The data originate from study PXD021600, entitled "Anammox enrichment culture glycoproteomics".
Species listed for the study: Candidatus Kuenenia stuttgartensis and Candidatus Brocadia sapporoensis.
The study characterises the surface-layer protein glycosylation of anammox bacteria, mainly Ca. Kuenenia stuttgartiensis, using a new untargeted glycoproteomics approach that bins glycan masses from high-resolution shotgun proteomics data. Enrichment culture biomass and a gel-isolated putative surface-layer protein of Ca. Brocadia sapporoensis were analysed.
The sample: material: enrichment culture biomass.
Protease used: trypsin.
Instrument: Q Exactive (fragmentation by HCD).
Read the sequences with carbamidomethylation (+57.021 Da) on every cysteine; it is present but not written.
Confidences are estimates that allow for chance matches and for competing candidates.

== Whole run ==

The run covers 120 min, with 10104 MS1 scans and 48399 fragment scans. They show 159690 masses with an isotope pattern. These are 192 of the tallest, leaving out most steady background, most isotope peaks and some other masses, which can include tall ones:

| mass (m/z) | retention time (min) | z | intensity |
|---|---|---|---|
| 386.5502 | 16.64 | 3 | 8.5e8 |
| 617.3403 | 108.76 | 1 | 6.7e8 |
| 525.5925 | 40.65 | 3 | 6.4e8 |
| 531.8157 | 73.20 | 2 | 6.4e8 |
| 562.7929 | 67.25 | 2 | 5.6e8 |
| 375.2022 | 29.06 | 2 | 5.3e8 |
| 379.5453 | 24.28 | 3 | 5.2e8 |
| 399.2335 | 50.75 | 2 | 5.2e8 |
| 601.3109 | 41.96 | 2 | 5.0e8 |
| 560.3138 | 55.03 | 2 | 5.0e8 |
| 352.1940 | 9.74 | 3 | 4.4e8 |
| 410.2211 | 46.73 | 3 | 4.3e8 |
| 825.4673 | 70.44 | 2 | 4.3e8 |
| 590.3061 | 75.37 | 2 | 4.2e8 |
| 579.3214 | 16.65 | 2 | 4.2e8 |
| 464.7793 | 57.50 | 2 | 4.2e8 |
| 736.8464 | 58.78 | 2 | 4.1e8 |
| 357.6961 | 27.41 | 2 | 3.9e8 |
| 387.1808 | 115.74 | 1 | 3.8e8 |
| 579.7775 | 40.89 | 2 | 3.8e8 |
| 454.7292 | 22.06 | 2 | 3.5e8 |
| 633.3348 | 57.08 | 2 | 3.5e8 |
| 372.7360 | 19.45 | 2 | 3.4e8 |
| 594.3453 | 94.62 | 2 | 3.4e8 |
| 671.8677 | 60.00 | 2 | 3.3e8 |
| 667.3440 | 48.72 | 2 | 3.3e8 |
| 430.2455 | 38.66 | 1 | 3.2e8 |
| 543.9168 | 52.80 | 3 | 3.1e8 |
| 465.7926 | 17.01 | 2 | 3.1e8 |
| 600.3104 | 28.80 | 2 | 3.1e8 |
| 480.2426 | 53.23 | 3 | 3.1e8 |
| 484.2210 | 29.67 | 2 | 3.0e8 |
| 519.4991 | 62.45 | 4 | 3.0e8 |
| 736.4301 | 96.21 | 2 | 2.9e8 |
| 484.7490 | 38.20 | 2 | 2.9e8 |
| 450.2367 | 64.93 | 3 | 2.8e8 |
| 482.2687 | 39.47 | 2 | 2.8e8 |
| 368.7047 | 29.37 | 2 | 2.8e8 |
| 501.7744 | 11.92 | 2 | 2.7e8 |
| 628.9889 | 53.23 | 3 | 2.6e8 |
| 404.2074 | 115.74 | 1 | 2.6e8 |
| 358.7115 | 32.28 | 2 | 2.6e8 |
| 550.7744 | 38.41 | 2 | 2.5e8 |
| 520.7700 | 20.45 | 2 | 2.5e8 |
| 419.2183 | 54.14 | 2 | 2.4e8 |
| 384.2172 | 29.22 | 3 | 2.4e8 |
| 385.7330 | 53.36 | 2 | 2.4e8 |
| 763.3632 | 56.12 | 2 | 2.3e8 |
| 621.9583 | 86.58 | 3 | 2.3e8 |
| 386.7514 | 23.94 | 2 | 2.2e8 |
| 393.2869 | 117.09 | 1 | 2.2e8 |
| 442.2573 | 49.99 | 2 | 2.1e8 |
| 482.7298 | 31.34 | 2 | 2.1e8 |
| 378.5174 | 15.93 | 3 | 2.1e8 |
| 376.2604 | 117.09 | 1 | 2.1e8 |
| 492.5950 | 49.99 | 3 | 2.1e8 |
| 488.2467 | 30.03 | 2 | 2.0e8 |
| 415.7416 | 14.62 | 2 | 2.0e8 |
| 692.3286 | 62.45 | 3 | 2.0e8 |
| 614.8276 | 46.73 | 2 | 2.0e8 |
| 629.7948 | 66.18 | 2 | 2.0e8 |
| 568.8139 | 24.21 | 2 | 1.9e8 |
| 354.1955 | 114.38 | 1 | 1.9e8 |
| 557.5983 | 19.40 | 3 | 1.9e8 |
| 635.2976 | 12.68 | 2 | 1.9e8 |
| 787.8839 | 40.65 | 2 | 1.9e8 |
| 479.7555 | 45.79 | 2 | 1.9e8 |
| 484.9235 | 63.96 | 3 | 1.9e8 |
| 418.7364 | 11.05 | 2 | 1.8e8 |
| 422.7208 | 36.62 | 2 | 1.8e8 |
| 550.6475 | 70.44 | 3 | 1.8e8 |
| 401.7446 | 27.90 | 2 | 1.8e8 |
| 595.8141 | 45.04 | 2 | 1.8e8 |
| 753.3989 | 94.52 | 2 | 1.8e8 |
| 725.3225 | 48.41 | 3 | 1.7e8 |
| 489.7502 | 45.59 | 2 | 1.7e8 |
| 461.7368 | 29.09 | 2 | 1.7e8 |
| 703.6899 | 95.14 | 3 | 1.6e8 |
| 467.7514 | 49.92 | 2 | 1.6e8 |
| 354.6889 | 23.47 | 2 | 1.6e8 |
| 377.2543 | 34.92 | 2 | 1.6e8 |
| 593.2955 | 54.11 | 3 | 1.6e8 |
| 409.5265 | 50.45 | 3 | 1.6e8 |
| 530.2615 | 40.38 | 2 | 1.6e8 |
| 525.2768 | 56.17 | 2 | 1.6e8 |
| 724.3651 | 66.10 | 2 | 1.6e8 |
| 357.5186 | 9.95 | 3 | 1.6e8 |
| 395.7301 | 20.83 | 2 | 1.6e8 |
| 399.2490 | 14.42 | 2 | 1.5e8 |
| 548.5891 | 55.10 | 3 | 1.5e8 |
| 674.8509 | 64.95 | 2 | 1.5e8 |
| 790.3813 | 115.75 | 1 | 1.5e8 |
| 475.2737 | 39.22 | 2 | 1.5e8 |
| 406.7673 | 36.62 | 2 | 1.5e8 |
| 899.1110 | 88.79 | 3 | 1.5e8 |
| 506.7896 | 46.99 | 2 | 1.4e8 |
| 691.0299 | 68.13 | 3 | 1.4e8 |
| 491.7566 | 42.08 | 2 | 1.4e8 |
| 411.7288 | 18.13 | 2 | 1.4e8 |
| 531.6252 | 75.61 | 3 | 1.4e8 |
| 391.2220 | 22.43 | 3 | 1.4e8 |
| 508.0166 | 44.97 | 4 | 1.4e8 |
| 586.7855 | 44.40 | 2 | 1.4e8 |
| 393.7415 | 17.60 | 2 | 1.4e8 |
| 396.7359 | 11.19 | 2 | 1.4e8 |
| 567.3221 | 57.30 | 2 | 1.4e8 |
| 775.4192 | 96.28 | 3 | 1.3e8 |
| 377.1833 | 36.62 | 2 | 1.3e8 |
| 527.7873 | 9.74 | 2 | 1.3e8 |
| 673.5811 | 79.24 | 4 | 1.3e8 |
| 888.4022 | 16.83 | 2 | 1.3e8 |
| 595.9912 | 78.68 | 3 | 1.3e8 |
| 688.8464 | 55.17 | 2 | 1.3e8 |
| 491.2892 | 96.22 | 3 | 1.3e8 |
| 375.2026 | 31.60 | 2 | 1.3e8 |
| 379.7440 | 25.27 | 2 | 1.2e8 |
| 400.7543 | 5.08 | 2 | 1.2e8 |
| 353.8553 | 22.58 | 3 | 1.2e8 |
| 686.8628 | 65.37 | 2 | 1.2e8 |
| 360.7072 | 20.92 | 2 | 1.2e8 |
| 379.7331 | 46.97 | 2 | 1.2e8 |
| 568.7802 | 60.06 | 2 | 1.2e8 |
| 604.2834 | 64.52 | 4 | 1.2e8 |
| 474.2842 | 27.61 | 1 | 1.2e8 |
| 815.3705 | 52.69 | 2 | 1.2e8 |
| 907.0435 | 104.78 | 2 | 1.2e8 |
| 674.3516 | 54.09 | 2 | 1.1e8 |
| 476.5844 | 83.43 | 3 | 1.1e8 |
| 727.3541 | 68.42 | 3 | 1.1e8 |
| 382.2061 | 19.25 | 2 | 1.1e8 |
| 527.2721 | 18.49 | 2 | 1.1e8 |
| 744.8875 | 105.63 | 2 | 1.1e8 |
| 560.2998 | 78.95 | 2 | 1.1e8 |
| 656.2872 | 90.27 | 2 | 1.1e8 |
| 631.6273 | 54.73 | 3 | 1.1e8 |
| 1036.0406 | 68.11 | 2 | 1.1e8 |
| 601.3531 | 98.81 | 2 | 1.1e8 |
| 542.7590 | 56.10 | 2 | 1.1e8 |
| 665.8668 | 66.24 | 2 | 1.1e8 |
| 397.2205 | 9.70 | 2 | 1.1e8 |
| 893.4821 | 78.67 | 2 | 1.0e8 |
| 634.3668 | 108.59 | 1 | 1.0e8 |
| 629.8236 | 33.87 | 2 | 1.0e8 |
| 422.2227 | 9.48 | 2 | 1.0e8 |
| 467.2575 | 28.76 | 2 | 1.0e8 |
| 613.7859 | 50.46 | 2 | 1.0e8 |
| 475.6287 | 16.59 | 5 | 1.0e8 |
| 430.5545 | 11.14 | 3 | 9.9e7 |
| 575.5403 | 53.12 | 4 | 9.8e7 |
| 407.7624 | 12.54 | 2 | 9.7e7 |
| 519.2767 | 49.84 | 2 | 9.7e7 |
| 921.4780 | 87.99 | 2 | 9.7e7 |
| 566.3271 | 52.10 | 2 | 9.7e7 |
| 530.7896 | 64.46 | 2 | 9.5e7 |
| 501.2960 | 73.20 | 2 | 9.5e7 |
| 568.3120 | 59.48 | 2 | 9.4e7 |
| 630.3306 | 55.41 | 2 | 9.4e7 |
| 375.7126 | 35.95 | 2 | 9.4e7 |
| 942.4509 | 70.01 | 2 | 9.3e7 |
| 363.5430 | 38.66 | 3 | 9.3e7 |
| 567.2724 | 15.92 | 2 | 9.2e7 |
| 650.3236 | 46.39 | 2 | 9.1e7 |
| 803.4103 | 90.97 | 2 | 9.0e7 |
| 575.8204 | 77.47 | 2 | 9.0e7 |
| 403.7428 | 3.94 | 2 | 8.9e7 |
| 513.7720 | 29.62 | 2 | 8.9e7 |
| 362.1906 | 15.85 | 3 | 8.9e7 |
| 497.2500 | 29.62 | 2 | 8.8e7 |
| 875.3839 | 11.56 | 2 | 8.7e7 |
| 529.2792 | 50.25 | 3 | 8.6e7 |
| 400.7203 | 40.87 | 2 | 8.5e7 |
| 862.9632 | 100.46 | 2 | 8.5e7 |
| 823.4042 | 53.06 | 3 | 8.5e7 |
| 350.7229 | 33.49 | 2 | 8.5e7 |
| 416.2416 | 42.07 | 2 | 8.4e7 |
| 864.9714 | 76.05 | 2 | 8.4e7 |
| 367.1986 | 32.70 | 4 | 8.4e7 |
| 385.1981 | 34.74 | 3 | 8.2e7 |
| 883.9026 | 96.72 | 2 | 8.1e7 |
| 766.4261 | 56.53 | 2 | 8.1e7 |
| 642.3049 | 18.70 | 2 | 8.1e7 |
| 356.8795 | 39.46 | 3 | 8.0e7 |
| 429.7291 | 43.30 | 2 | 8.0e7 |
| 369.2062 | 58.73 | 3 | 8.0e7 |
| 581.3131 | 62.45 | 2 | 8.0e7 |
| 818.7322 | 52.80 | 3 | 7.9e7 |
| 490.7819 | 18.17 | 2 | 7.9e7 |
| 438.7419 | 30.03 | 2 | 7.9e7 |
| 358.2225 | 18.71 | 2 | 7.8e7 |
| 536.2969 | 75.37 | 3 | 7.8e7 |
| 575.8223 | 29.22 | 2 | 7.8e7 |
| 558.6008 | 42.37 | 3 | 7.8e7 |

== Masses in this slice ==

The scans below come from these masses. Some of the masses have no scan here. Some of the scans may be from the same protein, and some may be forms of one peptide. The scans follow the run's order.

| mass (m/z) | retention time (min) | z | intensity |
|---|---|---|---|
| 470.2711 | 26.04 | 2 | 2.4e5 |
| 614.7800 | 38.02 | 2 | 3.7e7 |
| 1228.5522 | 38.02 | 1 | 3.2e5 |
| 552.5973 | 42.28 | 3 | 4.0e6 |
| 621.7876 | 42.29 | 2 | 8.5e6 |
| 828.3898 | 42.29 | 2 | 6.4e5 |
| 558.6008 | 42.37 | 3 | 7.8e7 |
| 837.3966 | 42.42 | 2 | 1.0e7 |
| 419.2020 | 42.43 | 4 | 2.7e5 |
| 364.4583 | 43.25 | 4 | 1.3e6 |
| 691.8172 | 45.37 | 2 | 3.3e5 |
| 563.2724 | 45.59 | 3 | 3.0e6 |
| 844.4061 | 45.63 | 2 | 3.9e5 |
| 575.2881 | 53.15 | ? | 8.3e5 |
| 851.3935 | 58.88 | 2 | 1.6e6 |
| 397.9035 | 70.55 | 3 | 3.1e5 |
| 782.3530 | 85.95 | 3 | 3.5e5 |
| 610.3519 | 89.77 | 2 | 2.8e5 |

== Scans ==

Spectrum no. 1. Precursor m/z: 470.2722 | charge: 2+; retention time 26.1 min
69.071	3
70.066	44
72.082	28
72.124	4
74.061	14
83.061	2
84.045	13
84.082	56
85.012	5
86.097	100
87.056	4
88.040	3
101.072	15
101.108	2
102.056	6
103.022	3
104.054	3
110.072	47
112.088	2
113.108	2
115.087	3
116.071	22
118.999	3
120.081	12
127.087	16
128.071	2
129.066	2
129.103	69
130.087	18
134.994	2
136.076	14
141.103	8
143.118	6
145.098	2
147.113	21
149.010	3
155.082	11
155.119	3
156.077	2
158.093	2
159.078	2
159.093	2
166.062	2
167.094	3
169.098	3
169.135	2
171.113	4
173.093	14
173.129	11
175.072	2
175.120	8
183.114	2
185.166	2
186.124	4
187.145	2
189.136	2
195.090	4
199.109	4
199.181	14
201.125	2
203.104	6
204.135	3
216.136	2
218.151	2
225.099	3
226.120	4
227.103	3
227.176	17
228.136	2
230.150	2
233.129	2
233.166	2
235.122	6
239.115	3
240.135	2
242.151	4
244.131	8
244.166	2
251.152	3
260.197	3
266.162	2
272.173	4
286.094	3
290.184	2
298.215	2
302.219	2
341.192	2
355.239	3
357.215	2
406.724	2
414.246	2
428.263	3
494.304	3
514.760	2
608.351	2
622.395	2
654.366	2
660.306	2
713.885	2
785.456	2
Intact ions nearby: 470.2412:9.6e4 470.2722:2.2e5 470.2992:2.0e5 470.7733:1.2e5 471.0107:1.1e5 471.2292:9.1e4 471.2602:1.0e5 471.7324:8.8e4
Interpreted peaks:
70.066,immonium P
84.082,immonium K-NH3
86.097,immonium L/I
101.108,immonium K
120.081,immonium F
127.087,a_2
129.103,y_1-H2O
130.087,y_1-NH3
136.076,immonium Y
147.113,y_1
155.082,b_2
260.197,y_2
494.304,y_4
622.395,y_5
785.456,y_6
Top hit: GPYKSFLK, weak
Source protein: Hydroxylamine oxidoreductase (hao, Q1PX48, Kuenenia stuttgartiensis), if the peptide is right

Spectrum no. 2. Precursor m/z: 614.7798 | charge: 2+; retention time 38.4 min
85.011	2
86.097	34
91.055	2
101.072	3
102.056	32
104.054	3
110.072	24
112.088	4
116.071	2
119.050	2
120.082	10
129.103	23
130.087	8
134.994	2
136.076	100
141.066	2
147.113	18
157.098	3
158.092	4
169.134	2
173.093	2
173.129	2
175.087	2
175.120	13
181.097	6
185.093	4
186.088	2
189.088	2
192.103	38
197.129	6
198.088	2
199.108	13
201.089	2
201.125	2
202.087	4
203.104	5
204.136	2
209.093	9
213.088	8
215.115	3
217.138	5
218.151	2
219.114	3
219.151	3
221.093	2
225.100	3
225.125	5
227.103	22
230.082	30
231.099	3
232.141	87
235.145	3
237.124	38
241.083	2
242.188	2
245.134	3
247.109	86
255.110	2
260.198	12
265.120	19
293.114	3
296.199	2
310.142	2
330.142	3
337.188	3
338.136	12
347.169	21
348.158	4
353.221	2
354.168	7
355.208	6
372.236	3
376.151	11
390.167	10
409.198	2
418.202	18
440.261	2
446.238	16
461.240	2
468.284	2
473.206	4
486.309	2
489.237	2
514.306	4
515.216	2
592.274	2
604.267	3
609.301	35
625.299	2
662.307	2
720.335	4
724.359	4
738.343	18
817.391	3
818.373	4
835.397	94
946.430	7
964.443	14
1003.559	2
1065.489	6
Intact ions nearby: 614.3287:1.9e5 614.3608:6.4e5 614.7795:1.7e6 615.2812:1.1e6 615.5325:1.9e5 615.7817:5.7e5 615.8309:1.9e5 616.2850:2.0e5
Interpreted peaks:
102.056,immonium E
112.088,immonium R-NH3
136.076,immonium Y
158.092,y_1-NH3
175.120,y_1
199.108,int. EP-CO
203.104,int. TE-CO
209.093,int. EP-H2O
213.088,int. TE-H2O
215.115,y_2-NH3
227.103,int. EP
231.099,int. TE
232.141,y_2
237.124,a_2
247.109,b_2-H2O
265.120,b_2
293.114,int. EY
330.142,y_3-NH3
347.169,y_3
376.151,b_3-H2O
390.167,int. PEY
409.198,y_7-H2O 2+
418.202,y_7 2+
446.238,y_4
473.206,b_4-H2O
489.237,int. PEYV
592.274,y_5-NH3
604.267,int. PEYVD
609.301,y_5
720.335,y_6-H2O
738.343,y_6
817.391,y_7-H2O
818.373,y_7-NH3
835.397,y_7
946.430,y_8-H2O
964.443,y_8
1065.489,y_9
Top hit: YTEPEYVDGR, very strong
Source protein: Hydroxylamine oxidoreductase (hao, Q1PX48, Kuenenia stuttgartiensis)

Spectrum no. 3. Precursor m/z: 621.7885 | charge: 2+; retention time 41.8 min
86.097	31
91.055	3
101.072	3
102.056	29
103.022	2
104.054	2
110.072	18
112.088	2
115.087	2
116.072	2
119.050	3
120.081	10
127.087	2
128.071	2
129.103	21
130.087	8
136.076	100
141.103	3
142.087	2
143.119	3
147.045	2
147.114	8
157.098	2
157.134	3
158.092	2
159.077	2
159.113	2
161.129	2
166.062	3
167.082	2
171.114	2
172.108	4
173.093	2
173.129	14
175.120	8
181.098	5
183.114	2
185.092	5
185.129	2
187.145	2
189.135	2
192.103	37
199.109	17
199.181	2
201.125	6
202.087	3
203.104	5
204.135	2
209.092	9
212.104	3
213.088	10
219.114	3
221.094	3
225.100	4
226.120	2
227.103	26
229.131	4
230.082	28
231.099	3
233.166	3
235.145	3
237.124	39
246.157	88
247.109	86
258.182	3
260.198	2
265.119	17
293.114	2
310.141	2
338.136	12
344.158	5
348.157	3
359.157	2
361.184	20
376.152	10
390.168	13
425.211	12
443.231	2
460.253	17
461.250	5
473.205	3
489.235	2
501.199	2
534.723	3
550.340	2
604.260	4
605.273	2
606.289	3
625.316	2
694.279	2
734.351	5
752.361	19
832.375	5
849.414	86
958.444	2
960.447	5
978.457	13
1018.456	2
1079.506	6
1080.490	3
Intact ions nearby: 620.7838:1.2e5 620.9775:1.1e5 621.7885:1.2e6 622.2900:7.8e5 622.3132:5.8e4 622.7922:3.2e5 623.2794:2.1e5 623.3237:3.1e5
Against scan 2, the neutral mass is about 14.02 Da heavier. Recurring here: scan 2's b_2. Shifted by that mass: that scan's y_1 to 189.135, y_2 to 246.157, y_3 to 361.184, y_4 to 460.253, y_6 to 752.361.
Interpreted peaks:
102.056,immonium E
136.076,immonium Y
172.108,y_1-NH3
189.135,y_1
199.109,int. EP-CO
203.104,int. TE-CO
209.092,int. EP-H2O
213.088,int. TE-H2O
227.103,int. EP
229.131,y_2-NH3
231.099,int. TE
237.124,a_2
246.157,y_2
247.109,b_2-H2O
265.119,b_2
293.114,int. EY
344.158,y_3-NH3
361.184,y_3
376.152,b_3-H2O
390.168,int. PEY
425.211,y_7 2+
443.231,y_4-NH3
460.253,y_4
473.205,b_4-H2O
489.235,int. PEYV
604.260,int. PEYVD
606.289,y_5-NH3
734.351,y_6-H2O
752.361,y_6
849.414,y_7
960.447,y_8-H2O
978.457,y_8
1079.506,y_9
Top hit: YTEPEYVDGR[+14.0157], strong
Source protein: Hydroxylamine oxidoreductase (hao, Q1PX48, Kuenenia stuttgartiensis)

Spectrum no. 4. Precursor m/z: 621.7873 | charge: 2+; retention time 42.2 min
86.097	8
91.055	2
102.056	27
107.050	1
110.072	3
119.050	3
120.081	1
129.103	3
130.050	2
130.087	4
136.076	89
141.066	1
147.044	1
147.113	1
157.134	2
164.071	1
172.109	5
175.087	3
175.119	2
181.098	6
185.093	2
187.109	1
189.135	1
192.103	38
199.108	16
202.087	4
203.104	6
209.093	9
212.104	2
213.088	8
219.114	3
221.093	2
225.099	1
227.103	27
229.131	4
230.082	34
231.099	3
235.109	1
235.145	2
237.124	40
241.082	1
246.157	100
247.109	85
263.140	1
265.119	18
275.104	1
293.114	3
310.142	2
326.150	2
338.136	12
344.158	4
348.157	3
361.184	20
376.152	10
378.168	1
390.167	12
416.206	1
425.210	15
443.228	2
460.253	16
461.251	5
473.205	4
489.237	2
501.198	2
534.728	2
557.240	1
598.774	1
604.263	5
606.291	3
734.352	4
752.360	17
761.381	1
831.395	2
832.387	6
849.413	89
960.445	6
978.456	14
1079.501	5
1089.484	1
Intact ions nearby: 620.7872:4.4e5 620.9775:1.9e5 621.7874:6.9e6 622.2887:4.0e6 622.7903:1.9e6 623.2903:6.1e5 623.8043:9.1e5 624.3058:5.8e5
Same precursor as scan 3 and at about the same time. Shared peaks include scan 3's y_2, y_3, y_4, y_6, y_7, y_7 2+, y_8 and y_9.
Interpreted peaks:
102.056,immonium E
136.076,immonium Y
172.109,y_1-NH3
189.135,y_1
199.108,int. EP-CO
203.104,int. TE-CO
209.093,int. EP-H2O
213.088,int. TE-H2O
227.103,int. EP
229.131,y_2-NH3
231.099,int. TE
235.145,int. YV-CO
237.124,a_2
246.157,y_2
247.109,b_2-H2O
263.140,int. YV
265.119,b_2
275.104,int. EY-H2O
293.114,int. EY
344.158,y_3-NH3
361.184,y_3
376.152,b_3-H2O
378.168,int. YVD
390.167,int. PEY
416.206,y_7-H2O 2+
425.210,y_7 2+
443.228,y_4-NH3
460.253,y_4
473.205,b_4-H2O
489.237,int. PEYV
604.263,int. PEYVD
606.291,y_5-NH3
734.352,y_6-H2O
752.360,y_6
831.395,y_7-H2O
832.387,y_7-NH3
849.413,y_7
960.445,y_8-H2O
978.456,y_8
1079.501,y_9
Top hit: YTEPEYVDGR[+14.0157], strong
Source protein: Hydroxylamine oxidoreductase (hao, Q1PX48, Kuenenia stuttgartiensis)

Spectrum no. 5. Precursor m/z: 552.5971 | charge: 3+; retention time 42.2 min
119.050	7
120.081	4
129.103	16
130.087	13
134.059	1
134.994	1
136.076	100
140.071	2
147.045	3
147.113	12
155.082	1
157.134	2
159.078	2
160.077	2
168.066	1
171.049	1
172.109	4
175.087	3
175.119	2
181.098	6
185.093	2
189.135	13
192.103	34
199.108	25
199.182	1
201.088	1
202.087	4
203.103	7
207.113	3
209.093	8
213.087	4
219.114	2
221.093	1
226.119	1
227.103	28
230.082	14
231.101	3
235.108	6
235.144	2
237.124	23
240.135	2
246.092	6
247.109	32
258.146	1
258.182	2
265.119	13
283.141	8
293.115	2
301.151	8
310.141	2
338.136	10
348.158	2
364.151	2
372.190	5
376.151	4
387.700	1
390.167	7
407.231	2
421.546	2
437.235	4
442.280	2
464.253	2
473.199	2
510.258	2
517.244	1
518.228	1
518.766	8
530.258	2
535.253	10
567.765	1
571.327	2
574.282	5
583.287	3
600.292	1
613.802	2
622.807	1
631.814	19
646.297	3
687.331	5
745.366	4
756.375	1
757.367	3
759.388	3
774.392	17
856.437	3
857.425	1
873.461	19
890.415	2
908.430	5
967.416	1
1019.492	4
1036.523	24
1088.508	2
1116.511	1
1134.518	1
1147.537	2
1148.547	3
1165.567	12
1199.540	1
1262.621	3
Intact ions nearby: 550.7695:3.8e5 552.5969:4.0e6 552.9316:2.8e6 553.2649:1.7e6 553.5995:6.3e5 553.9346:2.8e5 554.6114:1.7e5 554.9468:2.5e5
Against scan 2, this peptide measures about 427.22 Da heavier. Shared peaks include that scan's b_2. Shifted by that mass: scan 2's y_3 to 774.392 (y_7 here), y_4 to 873.461 (y_8 here), y_5 to 1036.523 (y_9 here), y_6 to 1165.567 (y_10 here), y_7 to 1262.621 (y_11 here).
Interpreted peaks:
129.103,y_1-H2O
130.087,y_1-NH3
136.076,immonium Y
147.113,y_1
155.082,int. GP
199.108,int. EP-CO
209.093,int. EP-H2O
227.103,int. EP
237.124,a_2
247.109,b_2-H2O
265.119,b_2
293.115,int. EY
376.151,b_3-H2O
387.700,y_7 2+
390.167,int. PEY
407.231,y_3
421.546,y_11 3+
437.235,y_8 2+
464.253,y_4
510.258,y_9-NH3 2+
518.766,y_9 2+
574.282,y_10-H2O 2+
583.287,y_10 2+
622.807,y_11-H2O 2+
631.814,y_11 2+
687.331,y_12-H2O 2+
756.375,y_7-H2O
757.367,y_7-NH3
774.392,y_7
856.437,y_8-NH3
873.461,y_8
1019.492,y_9-NH3
1036.523,y_9
1148.547,y_10-NH3
1165.567,y_10
1262.621,y_11
Top hit: YTEPEYVD[-18.0106]GRGPYK, strong
Source protein: Hydroxylamine oxidoreductase (hao, Q1PX48, Kuenenia stuttgartiensis)

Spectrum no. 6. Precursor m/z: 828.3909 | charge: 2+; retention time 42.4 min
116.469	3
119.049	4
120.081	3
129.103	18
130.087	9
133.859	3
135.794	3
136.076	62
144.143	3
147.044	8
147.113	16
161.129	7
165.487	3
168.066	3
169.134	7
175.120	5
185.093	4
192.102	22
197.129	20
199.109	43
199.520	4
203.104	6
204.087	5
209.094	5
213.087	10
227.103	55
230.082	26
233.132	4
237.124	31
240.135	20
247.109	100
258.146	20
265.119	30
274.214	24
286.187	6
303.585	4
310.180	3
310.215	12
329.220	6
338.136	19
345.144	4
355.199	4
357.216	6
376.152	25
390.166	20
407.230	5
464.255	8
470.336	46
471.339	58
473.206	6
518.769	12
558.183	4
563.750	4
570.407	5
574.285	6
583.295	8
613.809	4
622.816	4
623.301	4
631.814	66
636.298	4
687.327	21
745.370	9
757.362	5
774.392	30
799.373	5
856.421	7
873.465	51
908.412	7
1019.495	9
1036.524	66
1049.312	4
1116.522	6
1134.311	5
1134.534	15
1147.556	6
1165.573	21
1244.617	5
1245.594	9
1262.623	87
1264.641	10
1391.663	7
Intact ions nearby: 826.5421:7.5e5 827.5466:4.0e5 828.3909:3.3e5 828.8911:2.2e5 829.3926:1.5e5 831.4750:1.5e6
The same neutral mass as scan 5, in a different charge state and at about the same time. The peaks in common include that scan's y_7, y_8, y_9, y_9 2+, y_10, y_10 2+, y_11 and y_11 2+.
Interpreted peaks:
129.103,y_1-H2O
130.087,y_1-NH3
136.076,immonium Y
147.113,y_1
199.109,int. EP-CO
209.094,int. EP-H2O
227.103,int. EP
237.124,a_2
247.109,b_2-H2O
265.119,b_2
310.180,y_2
376.152,b_3-H2O
390.166,int. PEY
407.230,y_3
464.255,y_4
473.206,b_4-H2O
518.769,y_9 2+
574.285,y_10-H2O 2+
583.295,y_10 2+
622.816,y_11-H2O 2+
623.301,y_11-NH3 2+
631.814,y_11 2+
687.327,y_12-H2O 2+
757.362,y_7-NH3
774.392,y_7
856.421,y_8-NH3
873.465,y_8
1019.495,y_9-NH3
1036.524,y_9
1147.556,y_10-H2O
1165.573,y_10
1244.617,y_11-H2O
1245.594,y_11-NH3
1262.623,y_11
1391.663,y_12
Top hit: YTEPEYVD[-18.0106]GRGPYK, strong
Source protein: Hydroxylamine oxidoreductase (hao, Q1PX48, Kuenenia stuttgartiensis)

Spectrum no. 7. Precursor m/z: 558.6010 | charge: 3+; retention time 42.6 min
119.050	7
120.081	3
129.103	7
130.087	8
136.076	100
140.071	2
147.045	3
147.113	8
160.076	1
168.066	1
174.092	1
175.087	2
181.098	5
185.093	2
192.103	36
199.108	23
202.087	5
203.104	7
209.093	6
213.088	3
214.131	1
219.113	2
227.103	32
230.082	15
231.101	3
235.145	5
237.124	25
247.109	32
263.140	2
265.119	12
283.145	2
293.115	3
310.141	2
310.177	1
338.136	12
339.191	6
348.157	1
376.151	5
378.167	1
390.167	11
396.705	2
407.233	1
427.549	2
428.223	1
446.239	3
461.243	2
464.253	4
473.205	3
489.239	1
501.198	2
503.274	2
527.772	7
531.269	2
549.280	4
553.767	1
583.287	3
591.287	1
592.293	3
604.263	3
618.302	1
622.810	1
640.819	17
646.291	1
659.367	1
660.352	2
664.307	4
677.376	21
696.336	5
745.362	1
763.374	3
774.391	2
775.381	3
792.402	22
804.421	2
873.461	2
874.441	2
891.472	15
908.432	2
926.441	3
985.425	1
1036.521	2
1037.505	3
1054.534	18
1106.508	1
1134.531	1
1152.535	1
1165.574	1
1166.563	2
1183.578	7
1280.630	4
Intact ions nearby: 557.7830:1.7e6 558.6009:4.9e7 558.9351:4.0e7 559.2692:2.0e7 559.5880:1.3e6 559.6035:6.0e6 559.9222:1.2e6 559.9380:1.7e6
Relative to scan 5, the neutral mass is about 18.01 Da heavier. Recurring here: scan 5's b_2, y_1, y_3 and y_4. Moved by the same mass, divided by the ion's charge: that scan's y_7 to 792.402, y_7 2+ to 396.705, y_8 to 891.472, y_8 2+ to 446.239, y_9 to 1054.534.
Interpreted peaks:
129.103,y_1-H2O
130.087,y_1-NH3
136.076,immonium Y
147.113,y_1
199.108,int. EP-CO
209.093,int. EP-H2O
214.131,int. GR
227.103,int. EP
235.145,int. YV-CO
237.124,a_2
247.109,b_2-H2O
263.140,int. YV
265.119,b_2
293.115,int. EY
310.177,y_2
339.191,y_6 2+
376.151,b_3-H2O
378.167,int. YVD
390.167,int. PEY
396.705,y_7 2+
407.233,y_3
427.549,y_11 3+
446.239,y_8 2+
464.253,y_4
473.205,b_4-H2O
489.239,int. PEYV
527.772,y_9 2+
583.287,y_10-H2O 2+
592.293,y_10 2+
604.263,int. PEYVD
640.819,y_11 2+
660.352,y_6-NH3
677.376,y_6
696.336,y_12-H2O 2+
774.391,y_7-H2O
775.381,y_7-NH3
792.402,y_7
873.461,y_8-H2O
874.441,y_8-NH3
891.472,y_8
1036.521,y_9-H2O
1037.505,y_9-NH3
1054.534,y_9
1165.574,y_10-H2O
1183.578,y_10
1280.630,y_11
Top hit: YTEPEYVDGRGPYK, very strong
Source protein: Hydroxylamine oxidoreductase (hao, Q1PX48, Kuenenia stuttgartiensis)

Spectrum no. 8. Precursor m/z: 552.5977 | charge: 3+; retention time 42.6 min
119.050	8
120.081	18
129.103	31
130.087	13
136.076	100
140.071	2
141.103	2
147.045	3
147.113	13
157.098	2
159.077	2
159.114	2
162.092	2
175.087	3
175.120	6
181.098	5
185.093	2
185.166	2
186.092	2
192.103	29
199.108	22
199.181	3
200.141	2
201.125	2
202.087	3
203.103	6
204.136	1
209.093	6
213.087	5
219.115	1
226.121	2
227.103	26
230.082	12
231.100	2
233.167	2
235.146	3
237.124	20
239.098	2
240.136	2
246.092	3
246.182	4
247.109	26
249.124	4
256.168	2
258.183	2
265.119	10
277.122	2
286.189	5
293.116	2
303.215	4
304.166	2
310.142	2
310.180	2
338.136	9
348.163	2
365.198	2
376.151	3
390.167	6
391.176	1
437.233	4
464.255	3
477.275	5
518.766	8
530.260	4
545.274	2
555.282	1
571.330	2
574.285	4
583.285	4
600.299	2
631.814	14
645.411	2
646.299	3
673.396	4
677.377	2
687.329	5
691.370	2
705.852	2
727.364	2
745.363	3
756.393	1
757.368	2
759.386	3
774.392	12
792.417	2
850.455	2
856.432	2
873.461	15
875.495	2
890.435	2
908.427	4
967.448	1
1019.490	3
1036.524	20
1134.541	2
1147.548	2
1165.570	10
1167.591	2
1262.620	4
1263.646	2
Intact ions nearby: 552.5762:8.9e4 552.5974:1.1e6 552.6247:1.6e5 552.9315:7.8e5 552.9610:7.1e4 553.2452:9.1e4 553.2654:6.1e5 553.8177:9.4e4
Same precursor as scan 5 and at about the same time. Shared peaks include scan 5's y_8, y_8 2+, y_9, y_9 2+, y_10, y_10 2+, y_11 and y_11 2+.
Interpreted peaks:
129.103,y_1-H2O
130.087,y_1-NH3
136.076,immonium Y
147.113,y_1
199.108,int. EP-CO
203.103,int. TE-CO
209.093,int. EP-H2O
213.087,int. TE-H2O
227.103,int. EP
231.100,int. TE
237.124,a_2
247.109,b_2-H2O
265.119,b_2
293.116,int. EY
310.180,y_2
376.151,b_3-H2O
390.167,int. PEY
437.233,y_8 2+
464.255,y_4
518.766,y_9 2+
574.285,y_10-H2O 2+
583.285,y_10 2+
631.814,y_11 2+
677.377,y_6
687.329,y_12-H2O 2+
757.368,y_7-NH3
774.392,y_7
856.432,y_8-NH3
873.461,y_8
1019.490,y_9-NH3
1036.524,y_9
1147.548,y_10-H2O
1165.570,y_10
1262.620,y_11
Top hit: YTEPEYVD[-18.0106]GRGPYK, strong
Source protein: Hydroxylamine oxidoreductase (hao, Q1PX48, Kuenenia stuttgartiensis)

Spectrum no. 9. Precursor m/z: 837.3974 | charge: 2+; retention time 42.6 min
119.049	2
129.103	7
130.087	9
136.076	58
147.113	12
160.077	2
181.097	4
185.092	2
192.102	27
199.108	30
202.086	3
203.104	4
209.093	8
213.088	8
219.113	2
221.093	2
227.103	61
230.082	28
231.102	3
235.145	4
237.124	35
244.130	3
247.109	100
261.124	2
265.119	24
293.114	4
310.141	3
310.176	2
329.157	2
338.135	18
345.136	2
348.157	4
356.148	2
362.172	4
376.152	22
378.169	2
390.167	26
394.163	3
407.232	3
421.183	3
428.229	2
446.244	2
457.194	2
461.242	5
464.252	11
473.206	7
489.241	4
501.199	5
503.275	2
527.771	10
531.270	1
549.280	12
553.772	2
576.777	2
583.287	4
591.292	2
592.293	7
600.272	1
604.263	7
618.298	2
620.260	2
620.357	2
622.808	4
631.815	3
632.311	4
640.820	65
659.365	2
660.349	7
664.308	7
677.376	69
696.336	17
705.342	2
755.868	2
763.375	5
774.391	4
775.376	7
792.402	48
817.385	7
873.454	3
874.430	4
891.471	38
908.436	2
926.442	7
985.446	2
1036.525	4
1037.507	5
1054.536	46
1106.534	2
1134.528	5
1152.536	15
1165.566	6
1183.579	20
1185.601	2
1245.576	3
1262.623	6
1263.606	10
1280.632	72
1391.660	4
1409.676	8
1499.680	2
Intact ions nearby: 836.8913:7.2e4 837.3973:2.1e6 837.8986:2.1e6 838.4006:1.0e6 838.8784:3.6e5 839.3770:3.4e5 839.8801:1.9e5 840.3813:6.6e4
The same neutral mass as scan 7, at another charge and at about the same time. The peaks in common include scan 7's y_8, y_8 2+, y_9, y_9 2+, y_10, y_10 2+, y_11 and y_11 2+.
Interpreted peaks:
129.103,y_1-H2O
130.087,y_1-NH3
136.076,immonium Y
147.113,y_1
199.108,int. EP-CO
209.093,int. EP-H2O
227.103,int. EP
237.124,a_2
247.109,b_2-H2O
261.124,int. PY
265.119,b_2
293.114,int. EY
310.176,y_2
329.157,int. DGR
338.135,int. EPE-H2O
356.148,int. EPE
376.152,b_3-H2O
378.169,int. YVD
390.167,int. PEY
394.163,b_3
407.232,y_3
428.229,int. VDGR
446.244,y_8 2+
457.194,int. TEPE
464.252,y_4
473.206,b_4-H2O
527.771,y_9 2+
583.287,y_10-H2O 2+
592.293,y_10 2+
604.263,int. PEYVD
620.260,b_5
620.357,y_5
631.815,y_11-H2O 2+
632.311,y_11-NH3 2+
640.820,y_11 2+
660.349,y_6-NH3
677.376,y_6
696.336,y_12-H2O 2+
705.342,y_12 2+
755.868,y_13 2+
774.391,y_7-H2O
775.376,y_7-NH3
792.402,y_7
873.454,y_8-H2O
891.471,y_8
1036.525,y_9-H2O
1037.507,y_9-NH3
1054.536,y_9
1165.566,y_10-H2O
1183.579,y_10
1262.623,y_11-H2O
1263.606,y_11-NH3
1280.632,y_11
1391.660,y_12-H2O
1409.676,y_12
Top hit: YTEPEYVDGRGPYK, very strong
Source protein: Hydroxylamine oxidoreductase (hao, Q1PX48, Kuenenia stuttgartiensis)

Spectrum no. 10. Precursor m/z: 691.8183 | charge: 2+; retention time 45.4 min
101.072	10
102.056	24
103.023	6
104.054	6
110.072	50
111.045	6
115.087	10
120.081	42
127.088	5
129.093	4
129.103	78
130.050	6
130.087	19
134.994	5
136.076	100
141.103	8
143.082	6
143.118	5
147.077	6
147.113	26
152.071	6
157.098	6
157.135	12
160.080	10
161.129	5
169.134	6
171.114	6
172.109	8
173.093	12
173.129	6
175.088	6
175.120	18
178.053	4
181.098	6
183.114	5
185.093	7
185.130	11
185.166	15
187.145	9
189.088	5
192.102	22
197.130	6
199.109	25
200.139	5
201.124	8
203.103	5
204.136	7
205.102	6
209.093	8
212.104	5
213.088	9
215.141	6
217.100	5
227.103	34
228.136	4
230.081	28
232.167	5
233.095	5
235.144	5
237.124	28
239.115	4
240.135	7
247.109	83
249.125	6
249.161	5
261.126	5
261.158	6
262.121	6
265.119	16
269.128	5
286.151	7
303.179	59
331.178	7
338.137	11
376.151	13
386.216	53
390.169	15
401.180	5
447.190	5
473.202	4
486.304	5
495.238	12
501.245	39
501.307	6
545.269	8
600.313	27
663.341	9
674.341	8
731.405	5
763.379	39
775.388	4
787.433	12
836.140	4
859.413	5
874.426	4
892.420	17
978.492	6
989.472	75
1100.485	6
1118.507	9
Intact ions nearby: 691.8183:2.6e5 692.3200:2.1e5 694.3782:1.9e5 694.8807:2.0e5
Relative to scan 2, this peptide measures about 154.08 Da heavier. Shared peaks include that scan's b_2. Moved by the same mass: scan 2's y_2 to 386.216 (y_4 here), y_3 to 501.245 (y_5 here), y_4 to 600.313 (y_6 here), y_5 to 763.379 (y_7 here), y_6 to 892.420 (y_8 here).
Interpreted peaks:
102.056,immonium E
136.076,immonium Y
173.093,y_2
237.124,a_2
247.109,b_2-H2O
265.119,b_2
376.151,b_3-H2O
386.216,y_4
390.169,int. PEY
473.202,b_4-H2O
495.238,y_9 2+
501.245,y_5
600.313,y_6
763.379,y_7
892.420,y_8
989.472,y_9
1118.507,y_10
Top hit: YTEPEYVDGRGP, very strong
Source protein: Hydroxylamine oxidoreductase (hao, Q1PX48, Kuenenia stuttgartiensis)

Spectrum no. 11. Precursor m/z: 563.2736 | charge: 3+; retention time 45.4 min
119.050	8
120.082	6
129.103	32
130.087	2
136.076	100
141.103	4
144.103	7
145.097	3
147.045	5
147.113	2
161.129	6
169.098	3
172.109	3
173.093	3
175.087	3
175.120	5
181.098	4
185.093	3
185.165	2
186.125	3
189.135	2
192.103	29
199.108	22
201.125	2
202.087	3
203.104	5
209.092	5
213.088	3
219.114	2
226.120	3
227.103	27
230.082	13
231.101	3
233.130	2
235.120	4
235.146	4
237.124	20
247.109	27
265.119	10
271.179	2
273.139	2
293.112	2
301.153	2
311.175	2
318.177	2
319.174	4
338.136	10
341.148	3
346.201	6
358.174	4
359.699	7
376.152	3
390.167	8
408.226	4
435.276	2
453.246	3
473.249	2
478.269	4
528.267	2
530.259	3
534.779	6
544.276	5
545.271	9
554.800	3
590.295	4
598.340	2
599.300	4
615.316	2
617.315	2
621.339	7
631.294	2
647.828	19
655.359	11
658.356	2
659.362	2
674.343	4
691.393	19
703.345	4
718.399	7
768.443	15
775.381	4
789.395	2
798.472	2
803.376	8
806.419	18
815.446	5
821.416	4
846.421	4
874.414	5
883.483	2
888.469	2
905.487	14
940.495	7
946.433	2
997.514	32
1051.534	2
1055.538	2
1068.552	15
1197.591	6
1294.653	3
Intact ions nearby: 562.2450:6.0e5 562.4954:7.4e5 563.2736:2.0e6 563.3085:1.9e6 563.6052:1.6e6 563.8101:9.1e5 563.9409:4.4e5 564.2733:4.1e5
Relative to scan 7, this peptide measures about 14.02 Da heavier. Recurring here: scan 7's b_2 and y_1. Shifted by that mass, divided by the ion's charge: scan 7's y_6 to 691.393, y_6 2+ to 346.201, y_7 to 806.419, y_8 to 905.487, y_8 2+ to 453.246.
Interpreted peaks:
129.103,y_1-H2O
130.087,y_1-NH3
136.076,immonium Y
147.113,y_1
237.124,a_2
247.109,b_2-H2O
265.119,b_2
346.201,y_6 2+
376.152,b_3-H2O
390.167,int. PEY
453.246,y_8 2+
534.779,y_9 2+
590.295,y_10-H2O 2+
599.300,y_10 2+
647.828,y_11 2+
691.393,y_6
703.345,y_12-H2O 2+
789.395,y_7-NH3
806.419,y_7
888.469,y_8-NH3
905.487,y_8
1051.534,y_9-NH3
1068.552,y_9
1197.591,y_10
1294.653,y_11
Top hit: YTEPEYVDGR[+14.0157]GPYK, weak
Source protein: Hydroxylamine oxidoreductase (hao, Q1PX48, Kuenenia stuttgartiensis), if the peptide is right

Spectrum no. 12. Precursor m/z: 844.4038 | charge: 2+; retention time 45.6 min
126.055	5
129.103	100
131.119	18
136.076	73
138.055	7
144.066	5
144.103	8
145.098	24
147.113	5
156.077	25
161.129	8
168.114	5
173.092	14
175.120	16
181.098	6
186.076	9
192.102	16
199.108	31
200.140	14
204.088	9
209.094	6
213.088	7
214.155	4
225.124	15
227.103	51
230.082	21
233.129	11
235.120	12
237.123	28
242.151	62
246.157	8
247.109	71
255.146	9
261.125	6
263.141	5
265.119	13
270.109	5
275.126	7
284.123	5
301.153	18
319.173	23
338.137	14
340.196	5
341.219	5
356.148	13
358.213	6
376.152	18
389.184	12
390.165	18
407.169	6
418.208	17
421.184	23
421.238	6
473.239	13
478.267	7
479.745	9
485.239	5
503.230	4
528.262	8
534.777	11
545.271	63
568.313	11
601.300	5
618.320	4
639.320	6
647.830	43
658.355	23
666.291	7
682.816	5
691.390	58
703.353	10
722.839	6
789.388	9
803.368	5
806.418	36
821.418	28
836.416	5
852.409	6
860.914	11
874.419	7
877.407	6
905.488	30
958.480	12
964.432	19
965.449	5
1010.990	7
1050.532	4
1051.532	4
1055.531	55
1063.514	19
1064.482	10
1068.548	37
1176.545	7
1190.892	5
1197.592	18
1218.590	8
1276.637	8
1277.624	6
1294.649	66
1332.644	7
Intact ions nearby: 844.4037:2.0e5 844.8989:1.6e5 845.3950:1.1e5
Interpreted peaks: -
Top hit: unidentified

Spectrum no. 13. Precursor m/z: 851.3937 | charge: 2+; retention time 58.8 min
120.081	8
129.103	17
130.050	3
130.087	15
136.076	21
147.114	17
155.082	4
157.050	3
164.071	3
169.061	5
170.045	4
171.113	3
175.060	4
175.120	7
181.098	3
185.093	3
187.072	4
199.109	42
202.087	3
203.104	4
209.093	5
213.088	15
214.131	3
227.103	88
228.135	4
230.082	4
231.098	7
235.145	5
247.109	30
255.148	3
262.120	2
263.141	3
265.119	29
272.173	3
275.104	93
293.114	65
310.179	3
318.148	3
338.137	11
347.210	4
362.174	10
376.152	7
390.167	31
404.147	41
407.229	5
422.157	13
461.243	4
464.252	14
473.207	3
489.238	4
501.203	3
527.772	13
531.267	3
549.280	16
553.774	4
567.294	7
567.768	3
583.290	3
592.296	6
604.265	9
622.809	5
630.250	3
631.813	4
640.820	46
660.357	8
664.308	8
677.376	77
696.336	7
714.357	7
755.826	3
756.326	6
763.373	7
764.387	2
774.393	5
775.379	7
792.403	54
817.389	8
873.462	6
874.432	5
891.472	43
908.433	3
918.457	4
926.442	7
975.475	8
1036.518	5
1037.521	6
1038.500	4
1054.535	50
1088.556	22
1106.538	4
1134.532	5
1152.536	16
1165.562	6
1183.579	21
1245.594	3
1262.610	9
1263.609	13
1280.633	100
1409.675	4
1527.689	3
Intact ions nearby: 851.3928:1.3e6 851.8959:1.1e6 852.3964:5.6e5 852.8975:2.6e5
Against scan 7, the neutral mass is about 27.99 Da heavier. The peaks in common include scan 7's y_7, y_8, y_9, y_9 2+, y_10, y_10 2+, y_11 and y_11 2+. Moved by the same mass: that scan's b_2 to 293.114.
Interpreted peaks:
129.103,y_1-H2O
130.087,y_1-NH3
136.076,immonium Y
147.114,y_1
155.082,int. GP
164.071,a_1
199.109,int. EP-CO
203.104,int. TE-CO
209.093,int. EP-H2O
213.088,int. TE-H2O
214.131,int. GR
227.103,int. EP
231.098,int. TE
235.145,int. YV-CO
263.141,int. YV
265.119,a_2
275.104,b_2-H2O
293.114,b_2
310.179,y_2
318.148,int. GPY
390.167,int. PEY
404.147,b_3-H2O
407.229,y_3
422.157,b_3
464.252,y_4
489.238,int. PEYV
501.203,b_4-H2O
527.772,y_9 2+
583.290,y_10-H2O 2+
592.296,y_10 2+
604.265,int. PEYVD
631.813,y_11-H2O 2+
640.820,y_11 2+
677.376,y_6
696.336,y_12-H2O 2+
774.393,y_7-H2O
775.379,y_7-NH3
792.403,y_7
873.462,y_8-H2O
891.472,y_8
1036.518,y_9-H2O
1037.521,y_9-H2O 13C
1054.535,y_9
1165.562,y_10-H2O
1183.579,y_10
1263.609,y_11-NH3
1280.633,y_11
1409.675,y_12
Top hit: [+27.9949]-YTEPEYVDGRGPYK, strong
Source protein: Hydroxylamine oxidoreductase (hao, Q1PX48, Kuenenia stuttgartiensis)

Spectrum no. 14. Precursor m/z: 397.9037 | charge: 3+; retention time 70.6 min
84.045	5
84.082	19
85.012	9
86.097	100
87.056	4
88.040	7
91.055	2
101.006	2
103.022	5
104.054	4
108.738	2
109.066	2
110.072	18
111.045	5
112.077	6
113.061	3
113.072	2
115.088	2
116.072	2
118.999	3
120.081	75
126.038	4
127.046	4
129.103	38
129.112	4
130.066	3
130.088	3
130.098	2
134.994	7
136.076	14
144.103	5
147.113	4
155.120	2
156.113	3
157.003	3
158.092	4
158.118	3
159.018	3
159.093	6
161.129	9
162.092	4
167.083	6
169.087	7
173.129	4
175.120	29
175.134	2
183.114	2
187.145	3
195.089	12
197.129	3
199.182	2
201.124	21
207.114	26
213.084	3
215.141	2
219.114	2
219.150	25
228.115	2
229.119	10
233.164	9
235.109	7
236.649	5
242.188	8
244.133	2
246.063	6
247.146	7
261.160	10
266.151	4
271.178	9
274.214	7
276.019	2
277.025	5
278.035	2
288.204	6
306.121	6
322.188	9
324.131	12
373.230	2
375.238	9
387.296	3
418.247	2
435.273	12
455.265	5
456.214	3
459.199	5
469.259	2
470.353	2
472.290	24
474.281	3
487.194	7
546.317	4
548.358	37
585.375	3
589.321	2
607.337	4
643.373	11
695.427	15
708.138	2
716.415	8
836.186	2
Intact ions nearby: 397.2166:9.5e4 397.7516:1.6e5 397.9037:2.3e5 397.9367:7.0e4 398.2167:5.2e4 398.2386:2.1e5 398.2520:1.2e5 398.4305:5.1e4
Interpreted peaks:
84.082,immonium K-NH3
86.097,immonium L/I
104.054,immonium M
120.081,immonium F
158.092,y_1-NH3
175.120,y_1
207.114,a_2
235.109,b_2
236.649,y_4 2+
271.178,y_2-NH3
288.204,y_2
373.230,int. LKM
375.238,y_3
455.265,y_4-NH3
472.290,y_4
585.375,y_5
589.321,b_5-H2O
607.337,b_5
716.415,y_6
Top hit: SFLKMLPSIR, very strong
Source protein: Hydroxylamine oxidoreductase (hao, Q1PX48, Kuenenia stuttgartiensis)
Probable co-eluting peptide: HGEYLDLLPGWKR, charge 4, m/z 396.72; its peaks: b_2 195.089, b_3 324.131, b_4 487.194, y_4 546.317, y_5 643.373

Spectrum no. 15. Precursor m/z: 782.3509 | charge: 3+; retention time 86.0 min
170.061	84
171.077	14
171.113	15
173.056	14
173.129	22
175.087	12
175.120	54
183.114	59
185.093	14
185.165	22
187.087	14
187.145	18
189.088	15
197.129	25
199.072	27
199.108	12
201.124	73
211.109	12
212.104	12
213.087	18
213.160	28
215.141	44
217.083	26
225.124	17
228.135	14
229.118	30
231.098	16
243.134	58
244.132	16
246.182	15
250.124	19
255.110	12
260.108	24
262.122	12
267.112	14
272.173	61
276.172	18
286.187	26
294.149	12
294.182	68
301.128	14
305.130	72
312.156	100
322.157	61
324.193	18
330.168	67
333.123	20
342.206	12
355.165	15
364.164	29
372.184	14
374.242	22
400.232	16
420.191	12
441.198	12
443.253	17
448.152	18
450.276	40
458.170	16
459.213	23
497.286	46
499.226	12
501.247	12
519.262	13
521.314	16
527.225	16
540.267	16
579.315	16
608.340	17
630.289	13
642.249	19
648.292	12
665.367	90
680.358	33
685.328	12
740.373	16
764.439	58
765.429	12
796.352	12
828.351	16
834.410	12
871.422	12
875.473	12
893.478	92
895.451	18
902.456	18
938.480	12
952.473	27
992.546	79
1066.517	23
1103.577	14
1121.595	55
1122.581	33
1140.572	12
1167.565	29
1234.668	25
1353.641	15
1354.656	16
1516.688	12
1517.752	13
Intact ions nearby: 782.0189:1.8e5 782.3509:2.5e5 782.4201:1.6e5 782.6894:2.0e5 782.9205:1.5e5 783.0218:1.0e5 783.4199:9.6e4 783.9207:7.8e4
Interpreted peaks:
197.129,y_3 2+
276.172,y_2-H2O
294.182,y_2
322.157,a_2
450.276,y_4
579.315,y_5
680.358,y_6
895.451,y_8
952.473,y_9
1066.517,y_10
1167.565,y_11
1353.641,y_12
1354.656,y_12 13C
Top hit: WYDPEHYWTNGSQTEGVFK at M+1, strong
Source protein: Hydroxylamine oxidoreductase (hao, Q1PX48, Kuenenia stuttgartiensis)

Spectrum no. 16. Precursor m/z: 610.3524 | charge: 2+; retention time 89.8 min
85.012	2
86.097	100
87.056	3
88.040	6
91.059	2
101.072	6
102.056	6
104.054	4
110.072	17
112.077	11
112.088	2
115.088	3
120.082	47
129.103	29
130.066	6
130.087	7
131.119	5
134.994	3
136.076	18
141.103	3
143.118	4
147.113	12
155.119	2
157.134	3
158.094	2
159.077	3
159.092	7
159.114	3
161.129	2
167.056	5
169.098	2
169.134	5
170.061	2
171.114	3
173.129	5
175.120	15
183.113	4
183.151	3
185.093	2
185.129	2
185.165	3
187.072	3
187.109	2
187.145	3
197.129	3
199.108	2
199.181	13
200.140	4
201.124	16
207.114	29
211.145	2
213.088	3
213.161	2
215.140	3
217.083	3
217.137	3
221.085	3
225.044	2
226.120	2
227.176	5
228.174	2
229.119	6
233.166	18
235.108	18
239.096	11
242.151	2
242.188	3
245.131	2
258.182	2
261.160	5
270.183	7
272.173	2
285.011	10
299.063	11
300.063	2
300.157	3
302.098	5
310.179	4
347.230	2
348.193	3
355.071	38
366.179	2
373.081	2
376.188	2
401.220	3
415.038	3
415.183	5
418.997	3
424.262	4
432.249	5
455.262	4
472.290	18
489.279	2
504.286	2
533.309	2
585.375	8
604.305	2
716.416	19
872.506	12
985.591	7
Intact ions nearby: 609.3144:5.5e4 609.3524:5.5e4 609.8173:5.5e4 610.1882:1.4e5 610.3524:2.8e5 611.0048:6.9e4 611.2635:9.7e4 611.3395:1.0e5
Relative to scan 14, this peptide measures about 28.00 Da heavier. Recurring here: scan 14's b_2, y_1, y_4, y_5 and y_6.
Interpreted peaks:
86.097,immonium L/I
104.054,immonium M
112.088,immonium R-NH3
120.082,immonium F
158.094,y_1-NH3
175.120,y_1
207.114,a_2
235.108,b_2
348.193,b_3
401.220,int. LK[+27.9949]M
455.262,y_4-NH3
472.290,y_4
504.286,b_4
585.375,y_5
716.416,y_6
872.506,y_7
985.591,y_8
Top hit: SFLK[+27.9949]MLPSIR, strong
Source protein: Hydroxylamine oxidoreductase (hao, Q1PX48, Kuenenia stuttgartiensis)

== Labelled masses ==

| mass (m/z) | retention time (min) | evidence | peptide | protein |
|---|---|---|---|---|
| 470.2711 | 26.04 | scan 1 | GPYKSFLK (only a guess) | hao, if the peptide is right |
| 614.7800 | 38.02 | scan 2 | YTEPEYVDGR | hao |
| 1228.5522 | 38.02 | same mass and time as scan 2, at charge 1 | YTEPEYVDGR | hao |
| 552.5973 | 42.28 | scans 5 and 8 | YTEPEYVD[-18.0106]GRGPYK | hao |
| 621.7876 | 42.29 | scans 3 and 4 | YTEPEYVDGR[+14.0157] | hao |
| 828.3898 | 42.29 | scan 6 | YTEPEYVD[-18.0106]GRGPYK | hao |
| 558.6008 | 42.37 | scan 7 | YTEPEYVDGRGPYK | hao |
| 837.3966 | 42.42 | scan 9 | YTEPEYVDGRGPYK | hao |
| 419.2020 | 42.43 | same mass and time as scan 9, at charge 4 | YTEPEYVDGRGPYK | hao |
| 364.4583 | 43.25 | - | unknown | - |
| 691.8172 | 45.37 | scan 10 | YTEPEYVDGRGP | hao |
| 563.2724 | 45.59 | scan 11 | YTEPEYVDGR[+14.0157]GPYK (uncertain) | hao, if the peptide is right |
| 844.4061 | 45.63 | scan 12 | unknown | - |
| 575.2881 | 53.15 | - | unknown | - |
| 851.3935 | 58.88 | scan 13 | [+27.9949]-YTEPEYVDGRGPYK | hao |
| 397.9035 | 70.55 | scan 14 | SFLKMLPSIR | hao |
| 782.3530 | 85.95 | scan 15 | WYDPEHYWTNGSQTEGVFK at M+1 | hao |
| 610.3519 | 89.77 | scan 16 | SFLK[+27.9949]MLPSIR | hao |

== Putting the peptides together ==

- Scans 2, 3, 4, 5, 6, 7, 8, 9, 10, 13, 14, 15 and 16: 5 peptides of Hydroxylamine oxidoreductase (hao, Q1PX48, Kuenenia stuttgartiensis). These scans cover residues 70-112 of its 536 residues. Scans 1 and 11 may belong here too.